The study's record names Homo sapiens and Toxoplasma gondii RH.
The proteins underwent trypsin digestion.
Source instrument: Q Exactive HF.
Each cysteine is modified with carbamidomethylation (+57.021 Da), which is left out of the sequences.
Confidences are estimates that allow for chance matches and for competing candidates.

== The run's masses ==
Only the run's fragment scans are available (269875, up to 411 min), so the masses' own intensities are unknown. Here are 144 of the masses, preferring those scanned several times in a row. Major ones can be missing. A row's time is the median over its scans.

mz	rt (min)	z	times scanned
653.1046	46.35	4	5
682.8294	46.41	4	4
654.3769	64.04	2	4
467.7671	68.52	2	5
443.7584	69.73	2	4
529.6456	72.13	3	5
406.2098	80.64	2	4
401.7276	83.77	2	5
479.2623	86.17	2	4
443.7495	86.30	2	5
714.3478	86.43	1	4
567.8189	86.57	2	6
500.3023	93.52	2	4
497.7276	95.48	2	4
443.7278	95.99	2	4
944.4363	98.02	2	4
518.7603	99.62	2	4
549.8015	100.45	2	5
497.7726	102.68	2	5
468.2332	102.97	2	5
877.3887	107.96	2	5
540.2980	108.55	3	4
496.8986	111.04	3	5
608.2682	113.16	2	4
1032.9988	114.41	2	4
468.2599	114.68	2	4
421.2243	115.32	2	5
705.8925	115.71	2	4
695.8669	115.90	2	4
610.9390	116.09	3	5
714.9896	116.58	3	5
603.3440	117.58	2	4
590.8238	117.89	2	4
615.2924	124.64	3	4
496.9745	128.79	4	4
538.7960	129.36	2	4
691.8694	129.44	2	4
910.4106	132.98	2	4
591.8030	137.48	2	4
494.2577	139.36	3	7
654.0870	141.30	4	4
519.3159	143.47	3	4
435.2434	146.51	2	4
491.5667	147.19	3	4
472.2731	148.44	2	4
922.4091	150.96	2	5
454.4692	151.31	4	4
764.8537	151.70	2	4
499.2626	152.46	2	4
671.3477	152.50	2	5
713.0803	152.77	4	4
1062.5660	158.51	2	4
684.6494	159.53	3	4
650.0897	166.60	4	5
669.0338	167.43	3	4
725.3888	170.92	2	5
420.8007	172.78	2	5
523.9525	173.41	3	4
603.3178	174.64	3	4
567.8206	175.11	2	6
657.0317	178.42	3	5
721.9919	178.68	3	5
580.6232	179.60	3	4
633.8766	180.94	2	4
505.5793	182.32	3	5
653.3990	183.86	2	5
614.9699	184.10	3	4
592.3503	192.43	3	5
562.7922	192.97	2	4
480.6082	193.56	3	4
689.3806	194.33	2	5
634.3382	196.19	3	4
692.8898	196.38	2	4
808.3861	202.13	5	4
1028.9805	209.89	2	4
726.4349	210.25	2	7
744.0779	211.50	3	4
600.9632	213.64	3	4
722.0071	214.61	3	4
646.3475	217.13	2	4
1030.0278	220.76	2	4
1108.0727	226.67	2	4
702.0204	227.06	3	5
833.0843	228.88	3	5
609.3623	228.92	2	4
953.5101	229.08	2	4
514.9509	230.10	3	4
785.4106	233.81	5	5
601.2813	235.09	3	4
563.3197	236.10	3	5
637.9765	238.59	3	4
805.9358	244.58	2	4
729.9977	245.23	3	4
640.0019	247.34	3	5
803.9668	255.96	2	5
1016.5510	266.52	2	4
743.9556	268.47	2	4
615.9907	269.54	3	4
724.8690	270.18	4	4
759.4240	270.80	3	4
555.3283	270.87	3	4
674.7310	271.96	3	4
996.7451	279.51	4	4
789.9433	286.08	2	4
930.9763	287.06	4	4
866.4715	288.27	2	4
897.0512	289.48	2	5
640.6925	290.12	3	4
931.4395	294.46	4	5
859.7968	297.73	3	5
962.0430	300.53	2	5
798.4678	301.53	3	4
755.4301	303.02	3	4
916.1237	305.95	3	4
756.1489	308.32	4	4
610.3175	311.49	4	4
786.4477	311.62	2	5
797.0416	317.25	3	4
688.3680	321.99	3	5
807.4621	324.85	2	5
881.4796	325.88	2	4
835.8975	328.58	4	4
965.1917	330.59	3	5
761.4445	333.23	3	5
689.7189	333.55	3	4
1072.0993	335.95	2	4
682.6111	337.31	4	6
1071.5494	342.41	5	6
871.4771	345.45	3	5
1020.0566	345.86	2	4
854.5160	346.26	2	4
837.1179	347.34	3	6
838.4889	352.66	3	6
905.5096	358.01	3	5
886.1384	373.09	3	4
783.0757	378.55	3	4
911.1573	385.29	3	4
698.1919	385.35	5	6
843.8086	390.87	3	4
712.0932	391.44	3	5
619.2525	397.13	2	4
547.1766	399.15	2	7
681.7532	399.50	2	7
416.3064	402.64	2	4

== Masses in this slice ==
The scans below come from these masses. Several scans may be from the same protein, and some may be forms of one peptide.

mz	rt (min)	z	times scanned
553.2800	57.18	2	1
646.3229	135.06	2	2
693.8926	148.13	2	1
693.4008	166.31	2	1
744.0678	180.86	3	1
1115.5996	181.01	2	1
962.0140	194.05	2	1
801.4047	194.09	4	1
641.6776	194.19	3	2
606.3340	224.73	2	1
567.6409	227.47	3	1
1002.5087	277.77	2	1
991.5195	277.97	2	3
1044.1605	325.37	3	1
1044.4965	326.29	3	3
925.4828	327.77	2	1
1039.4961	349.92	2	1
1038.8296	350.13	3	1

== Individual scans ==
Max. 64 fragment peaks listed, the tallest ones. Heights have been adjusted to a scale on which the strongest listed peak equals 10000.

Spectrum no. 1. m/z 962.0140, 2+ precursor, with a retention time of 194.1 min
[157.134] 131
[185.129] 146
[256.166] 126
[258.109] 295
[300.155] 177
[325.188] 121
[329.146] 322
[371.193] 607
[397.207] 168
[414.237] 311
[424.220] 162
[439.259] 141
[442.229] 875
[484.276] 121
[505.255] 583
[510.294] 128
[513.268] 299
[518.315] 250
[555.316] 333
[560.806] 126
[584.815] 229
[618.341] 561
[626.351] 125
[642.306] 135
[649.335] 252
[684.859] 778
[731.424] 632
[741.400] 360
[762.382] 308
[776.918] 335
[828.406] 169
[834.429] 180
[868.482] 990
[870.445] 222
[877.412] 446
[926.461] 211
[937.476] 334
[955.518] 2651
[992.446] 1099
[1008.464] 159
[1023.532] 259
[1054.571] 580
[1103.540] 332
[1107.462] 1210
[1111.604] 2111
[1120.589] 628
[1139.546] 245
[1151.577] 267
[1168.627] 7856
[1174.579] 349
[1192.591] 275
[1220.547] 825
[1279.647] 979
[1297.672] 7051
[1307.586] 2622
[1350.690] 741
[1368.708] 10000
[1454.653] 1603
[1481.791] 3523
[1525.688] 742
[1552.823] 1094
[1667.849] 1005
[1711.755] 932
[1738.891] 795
Putative peptide: AIADALAEGGVSHLICVAR
Estimated probability: 99%
Runners-up: none
Source protein: 3-oxoacyl-[acyl-carrier-protein] reductase (TGRH88_059750, A0A7J6JU87, Toxoplasma gondii)
Ion assignments: y13 at 1368.708, y11 at 1168.627, y12 at 1297.672, y14 at 1481.791, y8 at 955.518, y10 at 1111.604, y15 at 1552.823, y16 at 1667.849, y7 at 868.482, y12-H2O at 1279.647, b5 at 442.229, y17 at 1738.891, y13 2+ at 684.859, y13-H2O at 1350.690, y6 at 731.424, b4 at 371.193, y4 at 505.255, y5 at 618.341, y14 2+ at 741.400, b13-H2O at 1174.579, y15 2+ at 776.918, b6 at 555.316, a5 at 414.237, int. ADA at 258.109, b13 at 1192.591, y12 2+ at 649.335, y11 2+ at 584.815, y16 2+ at 834.429, int. IAD at 300.155, b5-H2O at 424.220, b2 at 185.129, a2 at 157.134, b3 at 256.166, b7 at 626.351

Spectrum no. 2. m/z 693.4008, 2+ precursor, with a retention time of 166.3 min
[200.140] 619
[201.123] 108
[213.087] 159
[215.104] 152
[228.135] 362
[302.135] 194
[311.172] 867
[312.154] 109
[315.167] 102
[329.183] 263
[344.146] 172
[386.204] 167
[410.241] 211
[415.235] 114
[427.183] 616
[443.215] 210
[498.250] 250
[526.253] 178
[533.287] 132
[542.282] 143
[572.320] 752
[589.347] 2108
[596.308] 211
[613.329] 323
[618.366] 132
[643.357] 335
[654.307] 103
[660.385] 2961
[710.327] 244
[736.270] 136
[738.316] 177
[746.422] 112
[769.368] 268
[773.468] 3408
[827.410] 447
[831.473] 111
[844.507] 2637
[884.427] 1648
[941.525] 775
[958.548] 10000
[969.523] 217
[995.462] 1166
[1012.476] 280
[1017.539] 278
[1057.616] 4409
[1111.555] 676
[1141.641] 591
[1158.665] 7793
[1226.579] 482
Putative peptide: NITVNAIAPGFIR
Estimated probability: 99%
Runners-up: none
Source protein: 3-oxoacyl-[acyl-carrier-protein] reductase (TGRH88_059750, A0A7J6JU87, Toxoplasma gondii)
Ion assignments: y9 at 958.548, y11 at 1158.665, y10 at 1057.616, y7 at 773.468, y6 at 660.385, y8 at 844.507, y5 at 589.347, b3-H2O at 311.172, y9-NH3 at 941.525, y5-NH3 at 572.320, a2 at 200.140, y11-NH3 at 1141.641, b2 at 228.135, y6-NH3 at 643.357, b6 at 613.329, b3 at 329.183, b4-H2O at 410.241, b6-NH3 at 596.308, int. TVNA at 386.204, int. PGFI at 415.235, b3-NH3 at 312.154, int. TV at 201.123, int. TVN at 315.167

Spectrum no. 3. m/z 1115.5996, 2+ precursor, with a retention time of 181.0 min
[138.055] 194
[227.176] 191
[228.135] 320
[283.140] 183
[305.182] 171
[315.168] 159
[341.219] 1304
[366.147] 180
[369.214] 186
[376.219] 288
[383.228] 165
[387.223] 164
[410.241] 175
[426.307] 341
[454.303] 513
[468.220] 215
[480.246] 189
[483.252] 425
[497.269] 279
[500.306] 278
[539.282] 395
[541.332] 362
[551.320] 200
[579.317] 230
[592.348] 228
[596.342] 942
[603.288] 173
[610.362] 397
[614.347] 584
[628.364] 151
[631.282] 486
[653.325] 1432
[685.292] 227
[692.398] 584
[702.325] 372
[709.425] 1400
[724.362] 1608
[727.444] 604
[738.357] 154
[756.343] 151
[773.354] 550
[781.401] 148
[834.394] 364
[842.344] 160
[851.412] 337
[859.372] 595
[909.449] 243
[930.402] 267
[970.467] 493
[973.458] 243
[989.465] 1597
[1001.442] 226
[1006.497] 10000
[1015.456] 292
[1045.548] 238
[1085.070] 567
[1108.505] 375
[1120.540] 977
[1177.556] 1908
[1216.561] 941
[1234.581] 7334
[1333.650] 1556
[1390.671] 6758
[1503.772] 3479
Putative peptide: IINISSVIGVGGNPGQANYAASK
Estimated probability: 99%
Runners-up: none
Source protein: 3-oxoacyl-[acyl-carrier-protein] reductase (TGRH88_059750, A0A7J6JU87, Toxoplasma gondii)
Ion assignments: y10 at 1006.497, y13 at 1234.581, y15 at 1390.671, y12 at 1177.556, y7 at 724.362, y10-NH3 at 989.465, y14 at 1333.650, y6 at 653.325, b7-H2O at 709.425, b3 at 341.219, y11 at 1120.540, y13-H2O at 1216.561, b4 at 454.303, int. PGQANY at 631.282, b6-H2O at 610.362, y5 at 539.282, b5 at 541.332, a4 at 426.307, int. IN at 228.135, y4 at 376.219, y9 at 909.449, int. PGQAN at 468.220, b2 at 227.176, int. PGQ at 283.140, y3 at 305.182, int. ISSV at 387.223, int. NIS at 315.168, b6 at 628.364

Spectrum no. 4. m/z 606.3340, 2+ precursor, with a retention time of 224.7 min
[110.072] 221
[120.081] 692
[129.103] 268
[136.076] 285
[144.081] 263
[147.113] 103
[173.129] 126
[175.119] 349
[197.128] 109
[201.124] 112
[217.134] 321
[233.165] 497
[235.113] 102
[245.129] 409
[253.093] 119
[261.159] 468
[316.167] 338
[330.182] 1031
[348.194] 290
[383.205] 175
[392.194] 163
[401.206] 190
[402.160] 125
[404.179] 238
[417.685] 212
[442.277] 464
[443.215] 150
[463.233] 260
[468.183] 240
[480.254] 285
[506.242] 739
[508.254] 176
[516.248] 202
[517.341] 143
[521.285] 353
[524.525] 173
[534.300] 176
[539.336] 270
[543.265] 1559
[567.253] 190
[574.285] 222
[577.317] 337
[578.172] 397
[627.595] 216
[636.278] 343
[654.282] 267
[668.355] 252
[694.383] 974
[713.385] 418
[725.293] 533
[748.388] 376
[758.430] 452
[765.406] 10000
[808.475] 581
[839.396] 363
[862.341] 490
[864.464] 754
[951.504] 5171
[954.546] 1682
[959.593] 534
Putative peptide: LFSVPFAFAGR
Estimated probability: 99%
Runners-up: none
Source protein: Patatin-like phospholipase domain-containing protein (BN1205_063440, V4ZJ24, Toxoplasma gondii)
Ion assignments: y7 at 765.406, y9 at 951.504, b3-H2O at 330.182, y8 at 864.464, immonium F at 120.081, a2 at 233.165, b2 at 261.159, int. PF at 245.129, y7-NH3 at 748.388, y5 at 521.285, y1 at 175.119, int. PFA at 316.167, int. PF-CO at 217.134, b3 at 348.194, int. PFAF at 463.233, y6 at 668.355, y7 2+ at 383.205, int. VP at 197.128

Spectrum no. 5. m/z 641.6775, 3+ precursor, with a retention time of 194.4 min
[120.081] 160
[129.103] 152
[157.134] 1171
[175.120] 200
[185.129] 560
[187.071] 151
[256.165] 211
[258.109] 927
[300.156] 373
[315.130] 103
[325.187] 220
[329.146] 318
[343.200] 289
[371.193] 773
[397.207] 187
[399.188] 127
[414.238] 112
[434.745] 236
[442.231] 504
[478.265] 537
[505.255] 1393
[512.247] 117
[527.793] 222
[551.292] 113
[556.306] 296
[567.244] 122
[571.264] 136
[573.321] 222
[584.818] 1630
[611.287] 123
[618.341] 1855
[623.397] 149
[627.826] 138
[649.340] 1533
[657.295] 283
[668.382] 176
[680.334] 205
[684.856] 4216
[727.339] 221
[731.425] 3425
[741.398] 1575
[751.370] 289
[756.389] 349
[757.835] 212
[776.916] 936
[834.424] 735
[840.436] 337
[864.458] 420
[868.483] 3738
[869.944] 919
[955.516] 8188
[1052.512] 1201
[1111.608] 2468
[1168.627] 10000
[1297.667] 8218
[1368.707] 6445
Same neutral mass as scan 1, at another charge and at about the same time. The peaks in common include that scan's y11 2+, y12, y12 2+, y13, y13 2+, y14 2+, y15 2+ and y16 2+.
Putative peptide: AIADALAEGGVSHLICVAR
Estimated probability: 99%
Runners-up: none
Source protein: 3-oxoacyl-[acyl-carrier-protein] reductase (TGRH88_059750, A0A7J6JU87, Toxoplasma gondii)
Ion assignments: y11 at 1168.627, y12 at 1297.667, y8 at 955.516, y13 at 1368.707, y13 2+ at 684.856, y7 at 868.483, y6 at 731.425, y10 at 1111.608, y5 at 618.341, y11 2+ at 584.818, y14 2+ at 741.398, y12 2+ at 649.340, y4 at 505.255, a2 at 157.134, y15 2+ at 776.916, int. ADA at 258.109, y17 2+ at 869.944, b4 at 371.193, y16 2+ at 834.424, b2 at 185.129, y8 2+ at 478.265, b5 at 442.231, int. IAD at 300.156, y10 2+ at 556.306, a4 at 343.200, y7 2+ at 434.745, y9 2+ at 527.793, b3 at 256.165, y1 at 175.120, int. AD at 187.071, a5 at 414.238, int. AEGG at 315.130

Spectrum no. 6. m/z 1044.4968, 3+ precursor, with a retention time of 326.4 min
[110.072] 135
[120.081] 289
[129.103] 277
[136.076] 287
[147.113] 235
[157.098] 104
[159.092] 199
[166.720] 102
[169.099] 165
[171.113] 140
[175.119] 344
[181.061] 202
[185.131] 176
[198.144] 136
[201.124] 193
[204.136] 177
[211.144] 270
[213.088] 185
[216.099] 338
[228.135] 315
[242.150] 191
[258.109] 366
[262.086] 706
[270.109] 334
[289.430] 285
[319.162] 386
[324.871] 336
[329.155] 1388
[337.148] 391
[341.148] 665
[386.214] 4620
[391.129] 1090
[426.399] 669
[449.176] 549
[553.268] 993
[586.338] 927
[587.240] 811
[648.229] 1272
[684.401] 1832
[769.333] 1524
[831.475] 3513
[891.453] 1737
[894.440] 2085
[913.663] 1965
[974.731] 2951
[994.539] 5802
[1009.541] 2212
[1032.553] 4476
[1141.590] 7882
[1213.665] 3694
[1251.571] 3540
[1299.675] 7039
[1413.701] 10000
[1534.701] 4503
Putative peptide: M[Oxidation]NEQEWNDVINTNLNSAFYFSSHIIK via the M+1 peak
Estimated probability: 85%
Runners-up: another sequence or form (15%)
Source protein: 3-oxoacyl-[acyl-carrier-protein] reductase (TGRH88_059750, A0A7J6JU87, Toxoplasma gondii)
Ion assignments: y11 at 1299.675, y8 at 994.539, y7 at 831.475, y6 at 684.401, b5 at 648.229, b3 at 391.129, b2 at 262.086, int. EQ at 258.109, int. NT at 216.099, int. IN at 228.135, immonium F at 120.081, immonium Y at 136.076, y1-H2O at 129.103, y1 at 147.113, immonium W at 159.092, immonium H at 110.072

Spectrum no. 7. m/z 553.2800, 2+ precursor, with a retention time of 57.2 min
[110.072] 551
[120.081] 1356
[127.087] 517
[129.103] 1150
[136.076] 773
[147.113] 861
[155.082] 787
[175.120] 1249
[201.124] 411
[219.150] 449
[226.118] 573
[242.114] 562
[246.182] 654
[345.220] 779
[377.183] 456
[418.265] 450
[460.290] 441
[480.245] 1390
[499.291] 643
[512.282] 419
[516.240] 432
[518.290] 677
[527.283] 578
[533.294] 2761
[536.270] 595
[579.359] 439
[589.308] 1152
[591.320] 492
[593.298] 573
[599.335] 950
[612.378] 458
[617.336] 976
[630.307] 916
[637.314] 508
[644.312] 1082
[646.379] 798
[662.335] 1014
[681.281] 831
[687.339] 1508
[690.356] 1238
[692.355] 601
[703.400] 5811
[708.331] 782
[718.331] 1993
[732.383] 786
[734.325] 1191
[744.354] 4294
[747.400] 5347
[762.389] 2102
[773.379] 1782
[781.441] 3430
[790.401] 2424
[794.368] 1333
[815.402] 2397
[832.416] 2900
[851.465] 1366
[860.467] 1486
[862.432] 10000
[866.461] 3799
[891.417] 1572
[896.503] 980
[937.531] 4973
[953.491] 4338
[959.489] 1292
Putative peptide: LTFGGPEAGEK
Estimated probability: 90%
Runners-up: none
Source protein: 3-oxoacyl-[acyl-carrier-protein] reductase (TGRH88_059750, A0A7J6JU87, Toxoplasma gondii)
Ion assignments: y8 at 744.354, b8 at 773.379, y9 at 891.417, y7 at 687.339, immonium F at 120.081, y1-H2O at 129.103, y6 at 630.307, y1 at 147.113, y5-NH3 at 516.240
Probably mixed in: APGVTTAYVVK, 2+, precursor 553.32. Ions: b3 at 226.118, y2 at 246.182, b6 at 527.283, y7 at 781.441, y9 at 937.531

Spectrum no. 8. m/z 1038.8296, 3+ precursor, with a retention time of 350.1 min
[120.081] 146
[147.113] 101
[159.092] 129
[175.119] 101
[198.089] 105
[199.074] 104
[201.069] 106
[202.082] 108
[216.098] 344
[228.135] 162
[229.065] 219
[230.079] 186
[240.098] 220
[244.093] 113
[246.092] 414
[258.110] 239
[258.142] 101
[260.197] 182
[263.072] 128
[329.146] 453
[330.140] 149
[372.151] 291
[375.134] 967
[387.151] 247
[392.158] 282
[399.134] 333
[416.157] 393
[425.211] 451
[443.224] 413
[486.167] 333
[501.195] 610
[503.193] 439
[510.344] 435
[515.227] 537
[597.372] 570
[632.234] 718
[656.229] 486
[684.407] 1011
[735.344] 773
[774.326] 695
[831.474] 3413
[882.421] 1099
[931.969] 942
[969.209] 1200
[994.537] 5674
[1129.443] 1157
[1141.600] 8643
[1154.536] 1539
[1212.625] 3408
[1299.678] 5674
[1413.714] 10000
Putative peptide: MNEQEWNDVINTNLNSAFYFSSHIIK
Estimated probability: 99%
Runners-up: none
Source protein: 3-oxoacyl-[acyl-carrier-protein] reductase (TGRH88_059750, A0A7J6JU87, Toxoplasma gondii)
Ion assignments: y12 at 1413.714, y9 at 1141.600, y8 at 994.537, y11 at 1299.678, y7 at 831.474, y6 at 684.407, b3 at 375.134, b5 at 632.234, int. NEQE at 501.195, y5 at 597.372, int. WNDV at 515.227, int. NDV at 329.146, b4 at 503.193, y4 at 510.344, b2 at 246.092, int. INTN at 443.224, int. WND at 416.157, int. NT at 216.098, b4-NH3 at 486.167, int. NEQ at 372.151, int. EQE at 387.151, int. EQ at 258.110, int. EQ-H2O at 240.098, b2-NH3 at 229.065, int. ND at 230.079, y2 at 260.197, int. IN at 228.135, int. NTN at 330.140, immonium F at 120.081, immonium W at 159.092, int. NE at 244.093, int. NS at 202.082, int. NT-H2O at 198.089, y1 at 147.113

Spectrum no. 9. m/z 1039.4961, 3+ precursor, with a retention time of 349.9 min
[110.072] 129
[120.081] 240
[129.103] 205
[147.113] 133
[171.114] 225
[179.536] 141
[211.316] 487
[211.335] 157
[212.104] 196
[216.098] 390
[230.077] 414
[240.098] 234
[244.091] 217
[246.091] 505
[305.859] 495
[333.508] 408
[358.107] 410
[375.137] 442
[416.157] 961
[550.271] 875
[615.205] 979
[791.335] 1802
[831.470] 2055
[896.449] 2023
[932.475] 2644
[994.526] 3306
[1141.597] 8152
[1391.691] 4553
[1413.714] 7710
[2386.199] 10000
Putative peptide: MNEQEWNDVINTNLNSAFYFSSHIIK via the M+2 peak
Estimated probability: 70%
Runners-up: MNEQEWN[Deamidated]DVINTNLNSAFYFSSHIIK via the M+1 peak (5%); MNEQEWNDVIN[Deamidated]TNLNSAFYFSSHIIK via the M+1 peak (5%); another sequence or form (20%)
The 1 Da shift has two readings: isotope or deamidation.
Source protein: 3-oxoacyl-[acyl-carrier-protein] reductase (TGRH88_059750, A0A7J6JU87, Toxoplasma gondii)
Ion assignments (best match): y9 at 1141.597, y12 at 1413.714, y8 at 994.526, y7 at 831.470, b5-NH3 at 615.205, int. WND at 416.157, b2 at 246.091, b3 at 375.137, int. ND at 230.077, b3-NH3 at 358.107, int. NT at 216.098, immonium F at 120.081, int. NE at 244.091, y1-H2O at 129.103, y1 at 147.113, immonium H at 110.072

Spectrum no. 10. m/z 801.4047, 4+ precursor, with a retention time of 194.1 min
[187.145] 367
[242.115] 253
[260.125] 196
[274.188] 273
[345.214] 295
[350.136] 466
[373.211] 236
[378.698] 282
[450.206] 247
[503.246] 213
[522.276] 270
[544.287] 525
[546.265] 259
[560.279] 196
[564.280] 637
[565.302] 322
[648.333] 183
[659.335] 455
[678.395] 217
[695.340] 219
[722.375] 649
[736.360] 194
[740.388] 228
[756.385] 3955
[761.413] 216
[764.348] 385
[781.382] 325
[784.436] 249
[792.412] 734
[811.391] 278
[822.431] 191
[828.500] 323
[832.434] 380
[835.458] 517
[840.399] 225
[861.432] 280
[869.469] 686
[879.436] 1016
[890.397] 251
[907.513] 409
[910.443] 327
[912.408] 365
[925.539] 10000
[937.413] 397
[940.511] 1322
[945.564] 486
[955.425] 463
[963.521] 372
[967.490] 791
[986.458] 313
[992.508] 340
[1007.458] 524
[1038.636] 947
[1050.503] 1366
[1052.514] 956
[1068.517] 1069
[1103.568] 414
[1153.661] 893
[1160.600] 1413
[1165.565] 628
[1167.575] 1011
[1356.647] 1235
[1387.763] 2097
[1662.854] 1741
Putative peptide: RLYNANIM[Oxidation]DHIADKLEEGLNDIQEMIK
Estimated probability: 50%
Runners-up: another sequence or form (50%)
Source protein: Otoferlin (OTOF, Q9HC10, Homo sapiens), if the peptide is right
Ion assignments: y10 at 1160.600, b18 2+ at 1050.503, y15-NH3 2+ at 879.436, y9 at 1103.568, y6 at 761.413, y4-NH3 at 503.246, y5 at 648.333

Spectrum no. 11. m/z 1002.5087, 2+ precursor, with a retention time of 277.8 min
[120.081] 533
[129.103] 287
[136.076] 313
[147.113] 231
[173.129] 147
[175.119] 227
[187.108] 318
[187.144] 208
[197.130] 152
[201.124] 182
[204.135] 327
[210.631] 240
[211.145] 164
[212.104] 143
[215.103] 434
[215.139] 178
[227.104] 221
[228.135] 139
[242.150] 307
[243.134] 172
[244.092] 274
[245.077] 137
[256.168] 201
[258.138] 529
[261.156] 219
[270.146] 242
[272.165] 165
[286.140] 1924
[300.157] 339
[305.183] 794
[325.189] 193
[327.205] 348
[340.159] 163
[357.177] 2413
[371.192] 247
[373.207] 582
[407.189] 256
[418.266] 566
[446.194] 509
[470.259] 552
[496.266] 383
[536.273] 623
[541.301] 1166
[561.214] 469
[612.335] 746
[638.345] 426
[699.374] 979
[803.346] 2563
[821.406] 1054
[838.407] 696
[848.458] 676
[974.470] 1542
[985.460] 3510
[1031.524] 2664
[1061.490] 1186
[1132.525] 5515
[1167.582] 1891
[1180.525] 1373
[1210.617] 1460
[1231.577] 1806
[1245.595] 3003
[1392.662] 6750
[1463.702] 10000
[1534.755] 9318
Putative peptide: DVAALAAFLASDQAGYITGK, carrying a sodium ion in place of a proton (+21.982 Da) at an undetermined site
Estimated probability: 90%
Runners-up: none
Source protein: 3-oxoacyl-[acyl-carrier-protein] reductase (TGRH88_059750, A0A7J6JU87, Toxoplasma gondii)
Ion assignments: y14 at 1463.702, y15 at 1534.755, y13 at 1392.662, y11 at 1132.525, y12 at 1245.595, b4 at 357.177, b3 at 286.140, b12 at 1167.582, y10 at 1061.490, b6 at 541.301, y3 at 305.183, b7 at 612.335, y4 at 418.266, b5 at 470.259, immonium F at 120.081, b2 at 215.103, y6 at 638.345, int. AALA at 327.205, y2 at 204.135, a2 at 187.108, immonium Y at 136.076, int. VAA at 242.150, y1-H2O at 129.103, y1 at 147.113, int. IT-CO at 187.144, int. AAL at 256.168, int. IT at 215.139, int. IT-H2O at 197.130

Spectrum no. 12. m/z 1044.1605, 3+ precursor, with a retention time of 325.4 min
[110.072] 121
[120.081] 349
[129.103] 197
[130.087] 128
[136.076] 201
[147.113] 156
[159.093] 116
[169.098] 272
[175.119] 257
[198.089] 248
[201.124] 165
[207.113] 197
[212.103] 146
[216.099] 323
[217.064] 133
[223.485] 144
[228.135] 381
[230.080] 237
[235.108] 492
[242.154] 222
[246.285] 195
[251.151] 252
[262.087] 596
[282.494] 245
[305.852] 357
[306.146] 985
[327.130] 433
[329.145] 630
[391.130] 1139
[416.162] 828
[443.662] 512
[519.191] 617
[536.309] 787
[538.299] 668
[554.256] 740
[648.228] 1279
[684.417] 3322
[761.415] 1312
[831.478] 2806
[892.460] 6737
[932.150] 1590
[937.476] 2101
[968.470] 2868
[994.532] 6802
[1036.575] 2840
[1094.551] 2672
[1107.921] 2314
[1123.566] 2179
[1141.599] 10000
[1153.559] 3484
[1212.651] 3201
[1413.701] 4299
Against scan 8, this peptide measures about 15.99 Da heavier. Shared peaks include that scan's y1, y6, y7, y8, y9 and y12. Shifted by that mass: scan 8's b2 to 262.087, b3 to 391.130, b4 to 519.191, b5 to 648.228.
Putative peptide: M[Oxidation]NEQEWNDVINTNLNSAFYFSSHIIK
Estimated probability: 90%
Runners-up: none
Source protein: 3-oxoacyl-[acyl-carrier-protein] reductase (TGRH88_059750, A0A7J6JU87, Toxoplasma gondii)
Ion assignments: y9 at 1141.599, y8 at 994.532, y12 at 1413.701, y6 at 684.417, y10 at 1212.651, y7 at 831.478, b5 at 648.228, b3 at 391.130, int. SAF at 306.146, int. NDV at 329.145, b4 at 519.191, b2 at 262.087, int. FS at 235.108, b3-CH4SO at 327.130, int. IN at 228.135, immonium F at 120.081, int. NT at 216.099, int. HI at 251.151, b2-CH4SO at 198.089, int. ND at 230.080, immonium Y at 136.076, y1-H2O at 129.103, int. FS-CO at 207.113, y1 at 147.113, y1-NH3 at 130.087, immonium H at 110.072, immonium W at 159.093

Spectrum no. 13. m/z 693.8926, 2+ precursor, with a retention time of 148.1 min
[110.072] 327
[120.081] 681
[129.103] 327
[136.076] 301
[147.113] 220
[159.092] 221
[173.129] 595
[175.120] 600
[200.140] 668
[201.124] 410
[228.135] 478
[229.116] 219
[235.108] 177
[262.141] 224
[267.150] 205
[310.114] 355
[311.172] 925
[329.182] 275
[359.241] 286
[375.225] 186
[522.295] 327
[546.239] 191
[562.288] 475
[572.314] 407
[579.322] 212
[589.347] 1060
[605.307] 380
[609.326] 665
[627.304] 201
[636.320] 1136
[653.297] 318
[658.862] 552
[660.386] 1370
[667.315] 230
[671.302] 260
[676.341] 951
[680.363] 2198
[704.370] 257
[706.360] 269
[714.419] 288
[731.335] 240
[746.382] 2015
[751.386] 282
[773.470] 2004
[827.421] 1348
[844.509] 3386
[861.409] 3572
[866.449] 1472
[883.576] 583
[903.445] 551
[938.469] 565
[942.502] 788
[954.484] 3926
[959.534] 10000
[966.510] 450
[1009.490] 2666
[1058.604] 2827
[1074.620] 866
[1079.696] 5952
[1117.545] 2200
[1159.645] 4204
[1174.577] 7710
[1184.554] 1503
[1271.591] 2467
Against scan 2, the neutral mass is about 0.98 Da heavier. Shared peaks include that scan's b2, b3, y5, y6, y7 and y8. Shifted by that mass: that scan's y9 to 959.534, y10 to 1058.604, y11 to 1159.645.
Putative peptide: NITVN[Deamidated]AIAPGFIR
Estimated probability: 99%
Runners-up: none
Source protein: 3-oxoacyl-[acyl-carrier-protein] reductase (TGRH88_059750, A0A7J6JU87, Toxoplasma gondii)
Ion assignments: y9 at 959.534, y11 at 1159.645, y8 at 844.509, y10 at 1058.604, y7 at 773.470, y6 at 660.386, y5 at 589.347, b3-H2O at 311.172, y9-NH3 at 942.502, immonium F at 120.081, a2 at 200.140, y1 at 175.120, b2 at 228.135, b3 at 329.182

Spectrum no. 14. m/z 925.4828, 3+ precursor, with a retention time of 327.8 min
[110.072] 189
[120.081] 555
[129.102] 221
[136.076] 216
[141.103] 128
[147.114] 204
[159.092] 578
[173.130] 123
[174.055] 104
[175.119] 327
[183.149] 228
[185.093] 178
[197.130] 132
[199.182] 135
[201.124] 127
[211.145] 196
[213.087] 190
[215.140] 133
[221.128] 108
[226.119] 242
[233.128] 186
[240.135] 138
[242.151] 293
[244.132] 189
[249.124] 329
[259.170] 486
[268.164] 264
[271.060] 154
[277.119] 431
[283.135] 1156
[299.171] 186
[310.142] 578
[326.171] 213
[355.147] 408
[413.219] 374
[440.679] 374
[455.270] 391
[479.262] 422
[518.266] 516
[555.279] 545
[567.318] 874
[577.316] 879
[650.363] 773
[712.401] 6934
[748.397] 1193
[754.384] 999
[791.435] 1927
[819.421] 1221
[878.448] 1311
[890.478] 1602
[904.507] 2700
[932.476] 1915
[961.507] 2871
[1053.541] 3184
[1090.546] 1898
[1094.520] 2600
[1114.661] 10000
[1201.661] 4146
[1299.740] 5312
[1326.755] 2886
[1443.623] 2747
Putative peptide: unassigned

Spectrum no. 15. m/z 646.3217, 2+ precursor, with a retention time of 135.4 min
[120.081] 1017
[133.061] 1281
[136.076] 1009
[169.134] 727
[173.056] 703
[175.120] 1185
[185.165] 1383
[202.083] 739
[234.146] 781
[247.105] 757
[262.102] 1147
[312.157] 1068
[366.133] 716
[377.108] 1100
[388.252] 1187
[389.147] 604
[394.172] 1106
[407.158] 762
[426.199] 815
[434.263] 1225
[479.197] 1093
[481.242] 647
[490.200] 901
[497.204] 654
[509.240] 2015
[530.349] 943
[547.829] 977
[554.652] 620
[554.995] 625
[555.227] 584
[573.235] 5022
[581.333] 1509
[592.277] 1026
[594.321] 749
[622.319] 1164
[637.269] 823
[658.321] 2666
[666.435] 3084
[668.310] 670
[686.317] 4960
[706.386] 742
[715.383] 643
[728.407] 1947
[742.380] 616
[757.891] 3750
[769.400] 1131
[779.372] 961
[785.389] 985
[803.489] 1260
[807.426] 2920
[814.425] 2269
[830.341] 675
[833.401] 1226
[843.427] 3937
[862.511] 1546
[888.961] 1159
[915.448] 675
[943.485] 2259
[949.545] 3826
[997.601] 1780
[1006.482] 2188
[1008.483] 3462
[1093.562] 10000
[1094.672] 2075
Putative peptide: VIPVDGGM[Oxidation]LFGGN
Estimated probability: 90%
Runners-up: none
Source protein: 3-oxoacyl-[acyl-carrier-protein] reductase (TGRH88_059750, A0A7J6JU87, Toxoplasma gondii)
Ion assignments: b6 at 581.333, a2 at 185.165, y1 at 133.061, y4 at 394.172, immonium F at 120.081, b8 at 785.389, y6-NH3 at 637.269, y3 at 247.105, y2-NH3 at 173.056

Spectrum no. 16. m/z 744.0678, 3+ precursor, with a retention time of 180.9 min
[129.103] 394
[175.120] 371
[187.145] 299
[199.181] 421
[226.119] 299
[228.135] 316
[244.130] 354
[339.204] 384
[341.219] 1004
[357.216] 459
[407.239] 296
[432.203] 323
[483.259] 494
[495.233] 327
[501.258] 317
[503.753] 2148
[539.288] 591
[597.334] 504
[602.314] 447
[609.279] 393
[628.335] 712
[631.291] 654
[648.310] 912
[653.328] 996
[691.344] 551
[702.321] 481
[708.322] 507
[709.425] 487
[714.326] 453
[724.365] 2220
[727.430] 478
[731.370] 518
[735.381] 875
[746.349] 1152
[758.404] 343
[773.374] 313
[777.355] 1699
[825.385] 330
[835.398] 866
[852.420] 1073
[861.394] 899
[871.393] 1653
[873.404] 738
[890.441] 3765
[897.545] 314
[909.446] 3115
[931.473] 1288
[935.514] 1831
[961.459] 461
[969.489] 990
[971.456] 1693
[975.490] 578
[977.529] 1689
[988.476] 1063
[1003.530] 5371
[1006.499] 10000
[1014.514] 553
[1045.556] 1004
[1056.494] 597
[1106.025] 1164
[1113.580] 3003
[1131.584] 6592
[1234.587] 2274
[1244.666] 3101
Same neutral mass as scan 3, at another charge and at about the same time. Shared peaks include that scan's b3, y5, y6, y7, y9, y10 and y13.
Putative peptide: IINISSVIGVGGNPGQANYAASK
Estimated probability: 90%
Runners-up: none
Source protein: 3-oxoacyl-[acyl-carrier-protein] reductase (TGRH88_059750, A0A7J6JU87, Toxoplasma gondii)
Ion assignments: y10 at 1006.499, y9 at 909.446, y13 at 1234.587, y7 at 724.365, y10 2+ at 503.753, y8 at 852.420, b3 at 341.219, y6 at 653.328, y8-NH3 at 835.398, y5 at 539.288, b7-H2O at 709.425, b7 at 727.430, a2 at 199.181, y1-H2O at 129.103, y13-NH3 2+ at 609.279, b9 at 897.545
Probably mixed in: DKIQLIENMLDR, 2+, precursor 744.40. Ions: y1 at 175.120, b2 at 244.130, b3 at 357.216, y6 at 777.355, y7 at 890.441, y8 at 1003.530, y9 at 1131.584, y10 at 1244.666

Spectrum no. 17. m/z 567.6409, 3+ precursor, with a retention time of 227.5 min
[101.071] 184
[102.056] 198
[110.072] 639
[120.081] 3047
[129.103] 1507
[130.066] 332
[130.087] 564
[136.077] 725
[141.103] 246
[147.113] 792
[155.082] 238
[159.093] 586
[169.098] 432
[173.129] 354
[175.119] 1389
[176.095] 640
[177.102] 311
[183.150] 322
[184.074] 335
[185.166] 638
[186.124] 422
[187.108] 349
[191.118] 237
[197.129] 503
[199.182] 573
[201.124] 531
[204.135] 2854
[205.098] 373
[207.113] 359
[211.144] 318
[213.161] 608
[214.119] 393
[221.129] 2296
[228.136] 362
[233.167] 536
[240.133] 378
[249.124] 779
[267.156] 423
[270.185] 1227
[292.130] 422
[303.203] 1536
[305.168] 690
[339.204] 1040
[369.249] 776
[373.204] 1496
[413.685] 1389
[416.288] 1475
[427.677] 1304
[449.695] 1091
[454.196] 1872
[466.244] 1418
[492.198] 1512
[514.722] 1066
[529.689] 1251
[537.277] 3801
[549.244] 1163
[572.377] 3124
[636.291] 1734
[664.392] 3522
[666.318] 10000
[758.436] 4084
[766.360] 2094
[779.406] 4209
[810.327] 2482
Putative peptide: KLFGDLTFLEAYQR
Estimated probability: 65%
Runners-up: another sequence or form (35%)
Source protein: Patatin-like phospholipase domain-containing protein (BN1205_063440, V4ZJ24, Toxoplasma gondii), if the peptide is right
Ion assignments: y5 at 666.318, y6 at 779.406, y4 at 537.277, immonium F at 120.081, y3 at 466.244, y1 at 175.119, immonium Y at 136.077, b3-H2O 2+ at 186.124, immonium E at 102.056, immonium Q at 101.071

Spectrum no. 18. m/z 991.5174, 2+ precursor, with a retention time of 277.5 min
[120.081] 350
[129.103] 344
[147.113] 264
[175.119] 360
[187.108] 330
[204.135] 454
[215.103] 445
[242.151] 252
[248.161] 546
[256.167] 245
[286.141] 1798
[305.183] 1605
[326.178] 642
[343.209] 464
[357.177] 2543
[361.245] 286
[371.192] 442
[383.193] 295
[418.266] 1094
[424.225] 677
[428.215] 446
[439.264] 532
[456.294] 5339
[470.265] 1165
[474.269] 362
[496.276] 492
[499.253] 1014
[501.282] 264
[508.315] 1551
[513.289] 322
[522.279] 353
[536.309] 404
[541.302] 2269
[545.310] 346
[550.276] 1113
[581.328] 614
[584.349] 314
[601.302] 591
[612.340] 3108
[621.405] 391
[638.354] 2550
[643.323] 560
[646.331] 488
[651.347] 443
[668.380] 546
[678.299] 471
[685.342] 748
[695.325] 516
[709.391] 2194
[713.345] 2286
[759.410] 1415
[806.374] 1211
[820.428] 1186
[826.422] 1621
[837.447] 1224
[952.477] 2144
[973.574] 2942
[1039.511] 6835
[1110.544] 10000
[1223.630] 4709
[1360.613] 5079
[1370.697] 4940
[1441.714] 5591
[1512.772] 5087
Against scan 11, the neutral mass is about 21.98 Da lighter. Shared peaks include that scan's b5, b6, b7, y1, y2, y3, y4 and y6. Moved by the same mass: scan 11's y10 to 1039.511, y11 to 1110.544, y12 to 1223.630, y13 to 1370.697, y15 to 1512.772.
Putative peptide: DVAALAAFLASDQAGYITGK
Estimated probability: 99%
Runners-up: none
Source protein: 3-oxoacyl-[acyl-carrier-protein] reductase (TGRH88_059750, A0A7J6JU87, Toxoplasma gondii)
Ion assignments: y11 at 1110.544, y10 at 1039.511, y15 at 1512.772, y13 at 1370.697, y12 at 1223.630, b7 at 612.340, y6 at 638.354, b4 at 357.177, b6 at 541.302, y7 at 709.391, y9 at 952.477, b3 at 286.141, y3 at 305.183, b8 at 759.410, y8 at 837.447, y8-NH3 at 820.428, b5 at 470.265, y4 at 418.266, y5 at 581.328, y2 at 204.135, b2 at 215.103, immonium F at 120.081, y1-H2O at 129.103, a2 at 187.108, y1 at 147.113, int. VAA at 242.151, int. AAL at 256.167

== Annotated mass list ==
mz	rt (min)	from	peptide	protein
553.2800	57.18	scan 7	LTFGGPEAGEK	3-oxoacyl-[acyl-carrier-protein] reductase (A0A7J6JU87)
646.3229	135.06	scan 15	VIPVDGGM[Oxidation]LFGGN	3-oxoacyl-[acyl-carrier-protein] reductase (A0A7J6JU87)
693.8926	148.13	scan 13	NITVN[Deamidated]AIAPGFIR	3-oxoacyl-[acyl-carrier-protein] reductase (A0A7J6JU87)
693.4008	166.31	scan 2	NITVNAIAPGFIR	3-oxoacyl-[acyl-carrier-protein] reductase (A0A7J6JU87)
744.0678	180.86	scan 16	IINISSVIGVGGNPGQANYAASK	3-oxoacyl-[acyl-carrier-protein] reductase (A0A7J6JU87)
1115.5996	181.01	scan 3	IINISSVIGVGGNPGQANYAASK	3-oxoacyl-[acyl-carrier-protein] reductase (A0A7J6JU87)
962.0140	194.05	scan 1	AIADALAEGGVSHLICVAR	3-oxoacyl-[acyl-carrier-protein] reductase (A0A7J6JU87)
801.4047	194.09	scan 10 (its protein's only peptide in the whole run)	RLYNANIM[Oxidation]DHIADKLEEGLNDIQEMIK (uncertain)	OTOF, if the peptide is right (rests on one peptide)
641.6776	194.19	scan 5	AIADALAEGGVSHLICVAR	3-oxoacyl-[acyl-carrier-protein] reductase (A0A7J6JU87)
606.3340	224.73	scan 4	LFSVPFAFAGR	Patatin-like phospholipase domain-containing protein (V4ZJ24)
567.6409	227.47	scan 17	KLFGDLTFLEAYQR (uncertain)	Patatin-like phospholipase domain-containing protein (V4ZJ24), if the peptide is right
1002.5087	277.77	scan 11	DVAALAAFLASDQAGYITGK with a sodium ion in place of a proton (+21.982 Da); the site is not settled	3-oxoacyl-[acyl-carrier-protein] reductase (A0A7J6JU87)
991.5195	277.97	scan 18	DVAALAAFLASDQAGYITGK	3-oxoacyl-[acyl-carrier-protein] reductase (A0A7J6JU87)
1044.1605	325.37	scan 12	M[Oxidation]NEQEWNDVINTNLNSAFYFSSHIIK	3-oxoacyl-[acyl-carrier-protein] reductase (A0A7J6JU87)
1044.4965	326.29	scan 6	M[Oxidation]NEQEWNDVINTNLNSAFYFSSHIIK via the M+1 peak	3-oxoacyl-[acyl-carrier-protein] reductase (A0A7J6JU87)
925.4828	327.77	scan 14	unlabelled	-
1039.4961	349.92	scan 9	MNEQEWNDVINTNLNSAFYFSSHIIK via the M+2 peak (uncertain)	3-oxoacyl-[acyl-carrier-protein] reductase (A0A7J6JU87)
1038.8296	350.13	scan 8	MNEQEWNDVINTNLNSAFYFSSHIIK	3-oxoacyl-[acyl-carrier-protein] reductase (A0A7J6JU87)

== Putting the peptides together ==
- Scans 1, 2, 3, 5, 6, 7, 8, 9, 11, 12, 13, 15, 16 and 18: 7 peptides of 3-oxoacyl-[acyl-carrier-protein] reductase (TGRH88_059750, A0A7J6JU87, Toxoplasma gondii). These scans cover residues 119-129, 146-164, 228-253, 263-285, 303-315 and 344-376 of its 376 residues.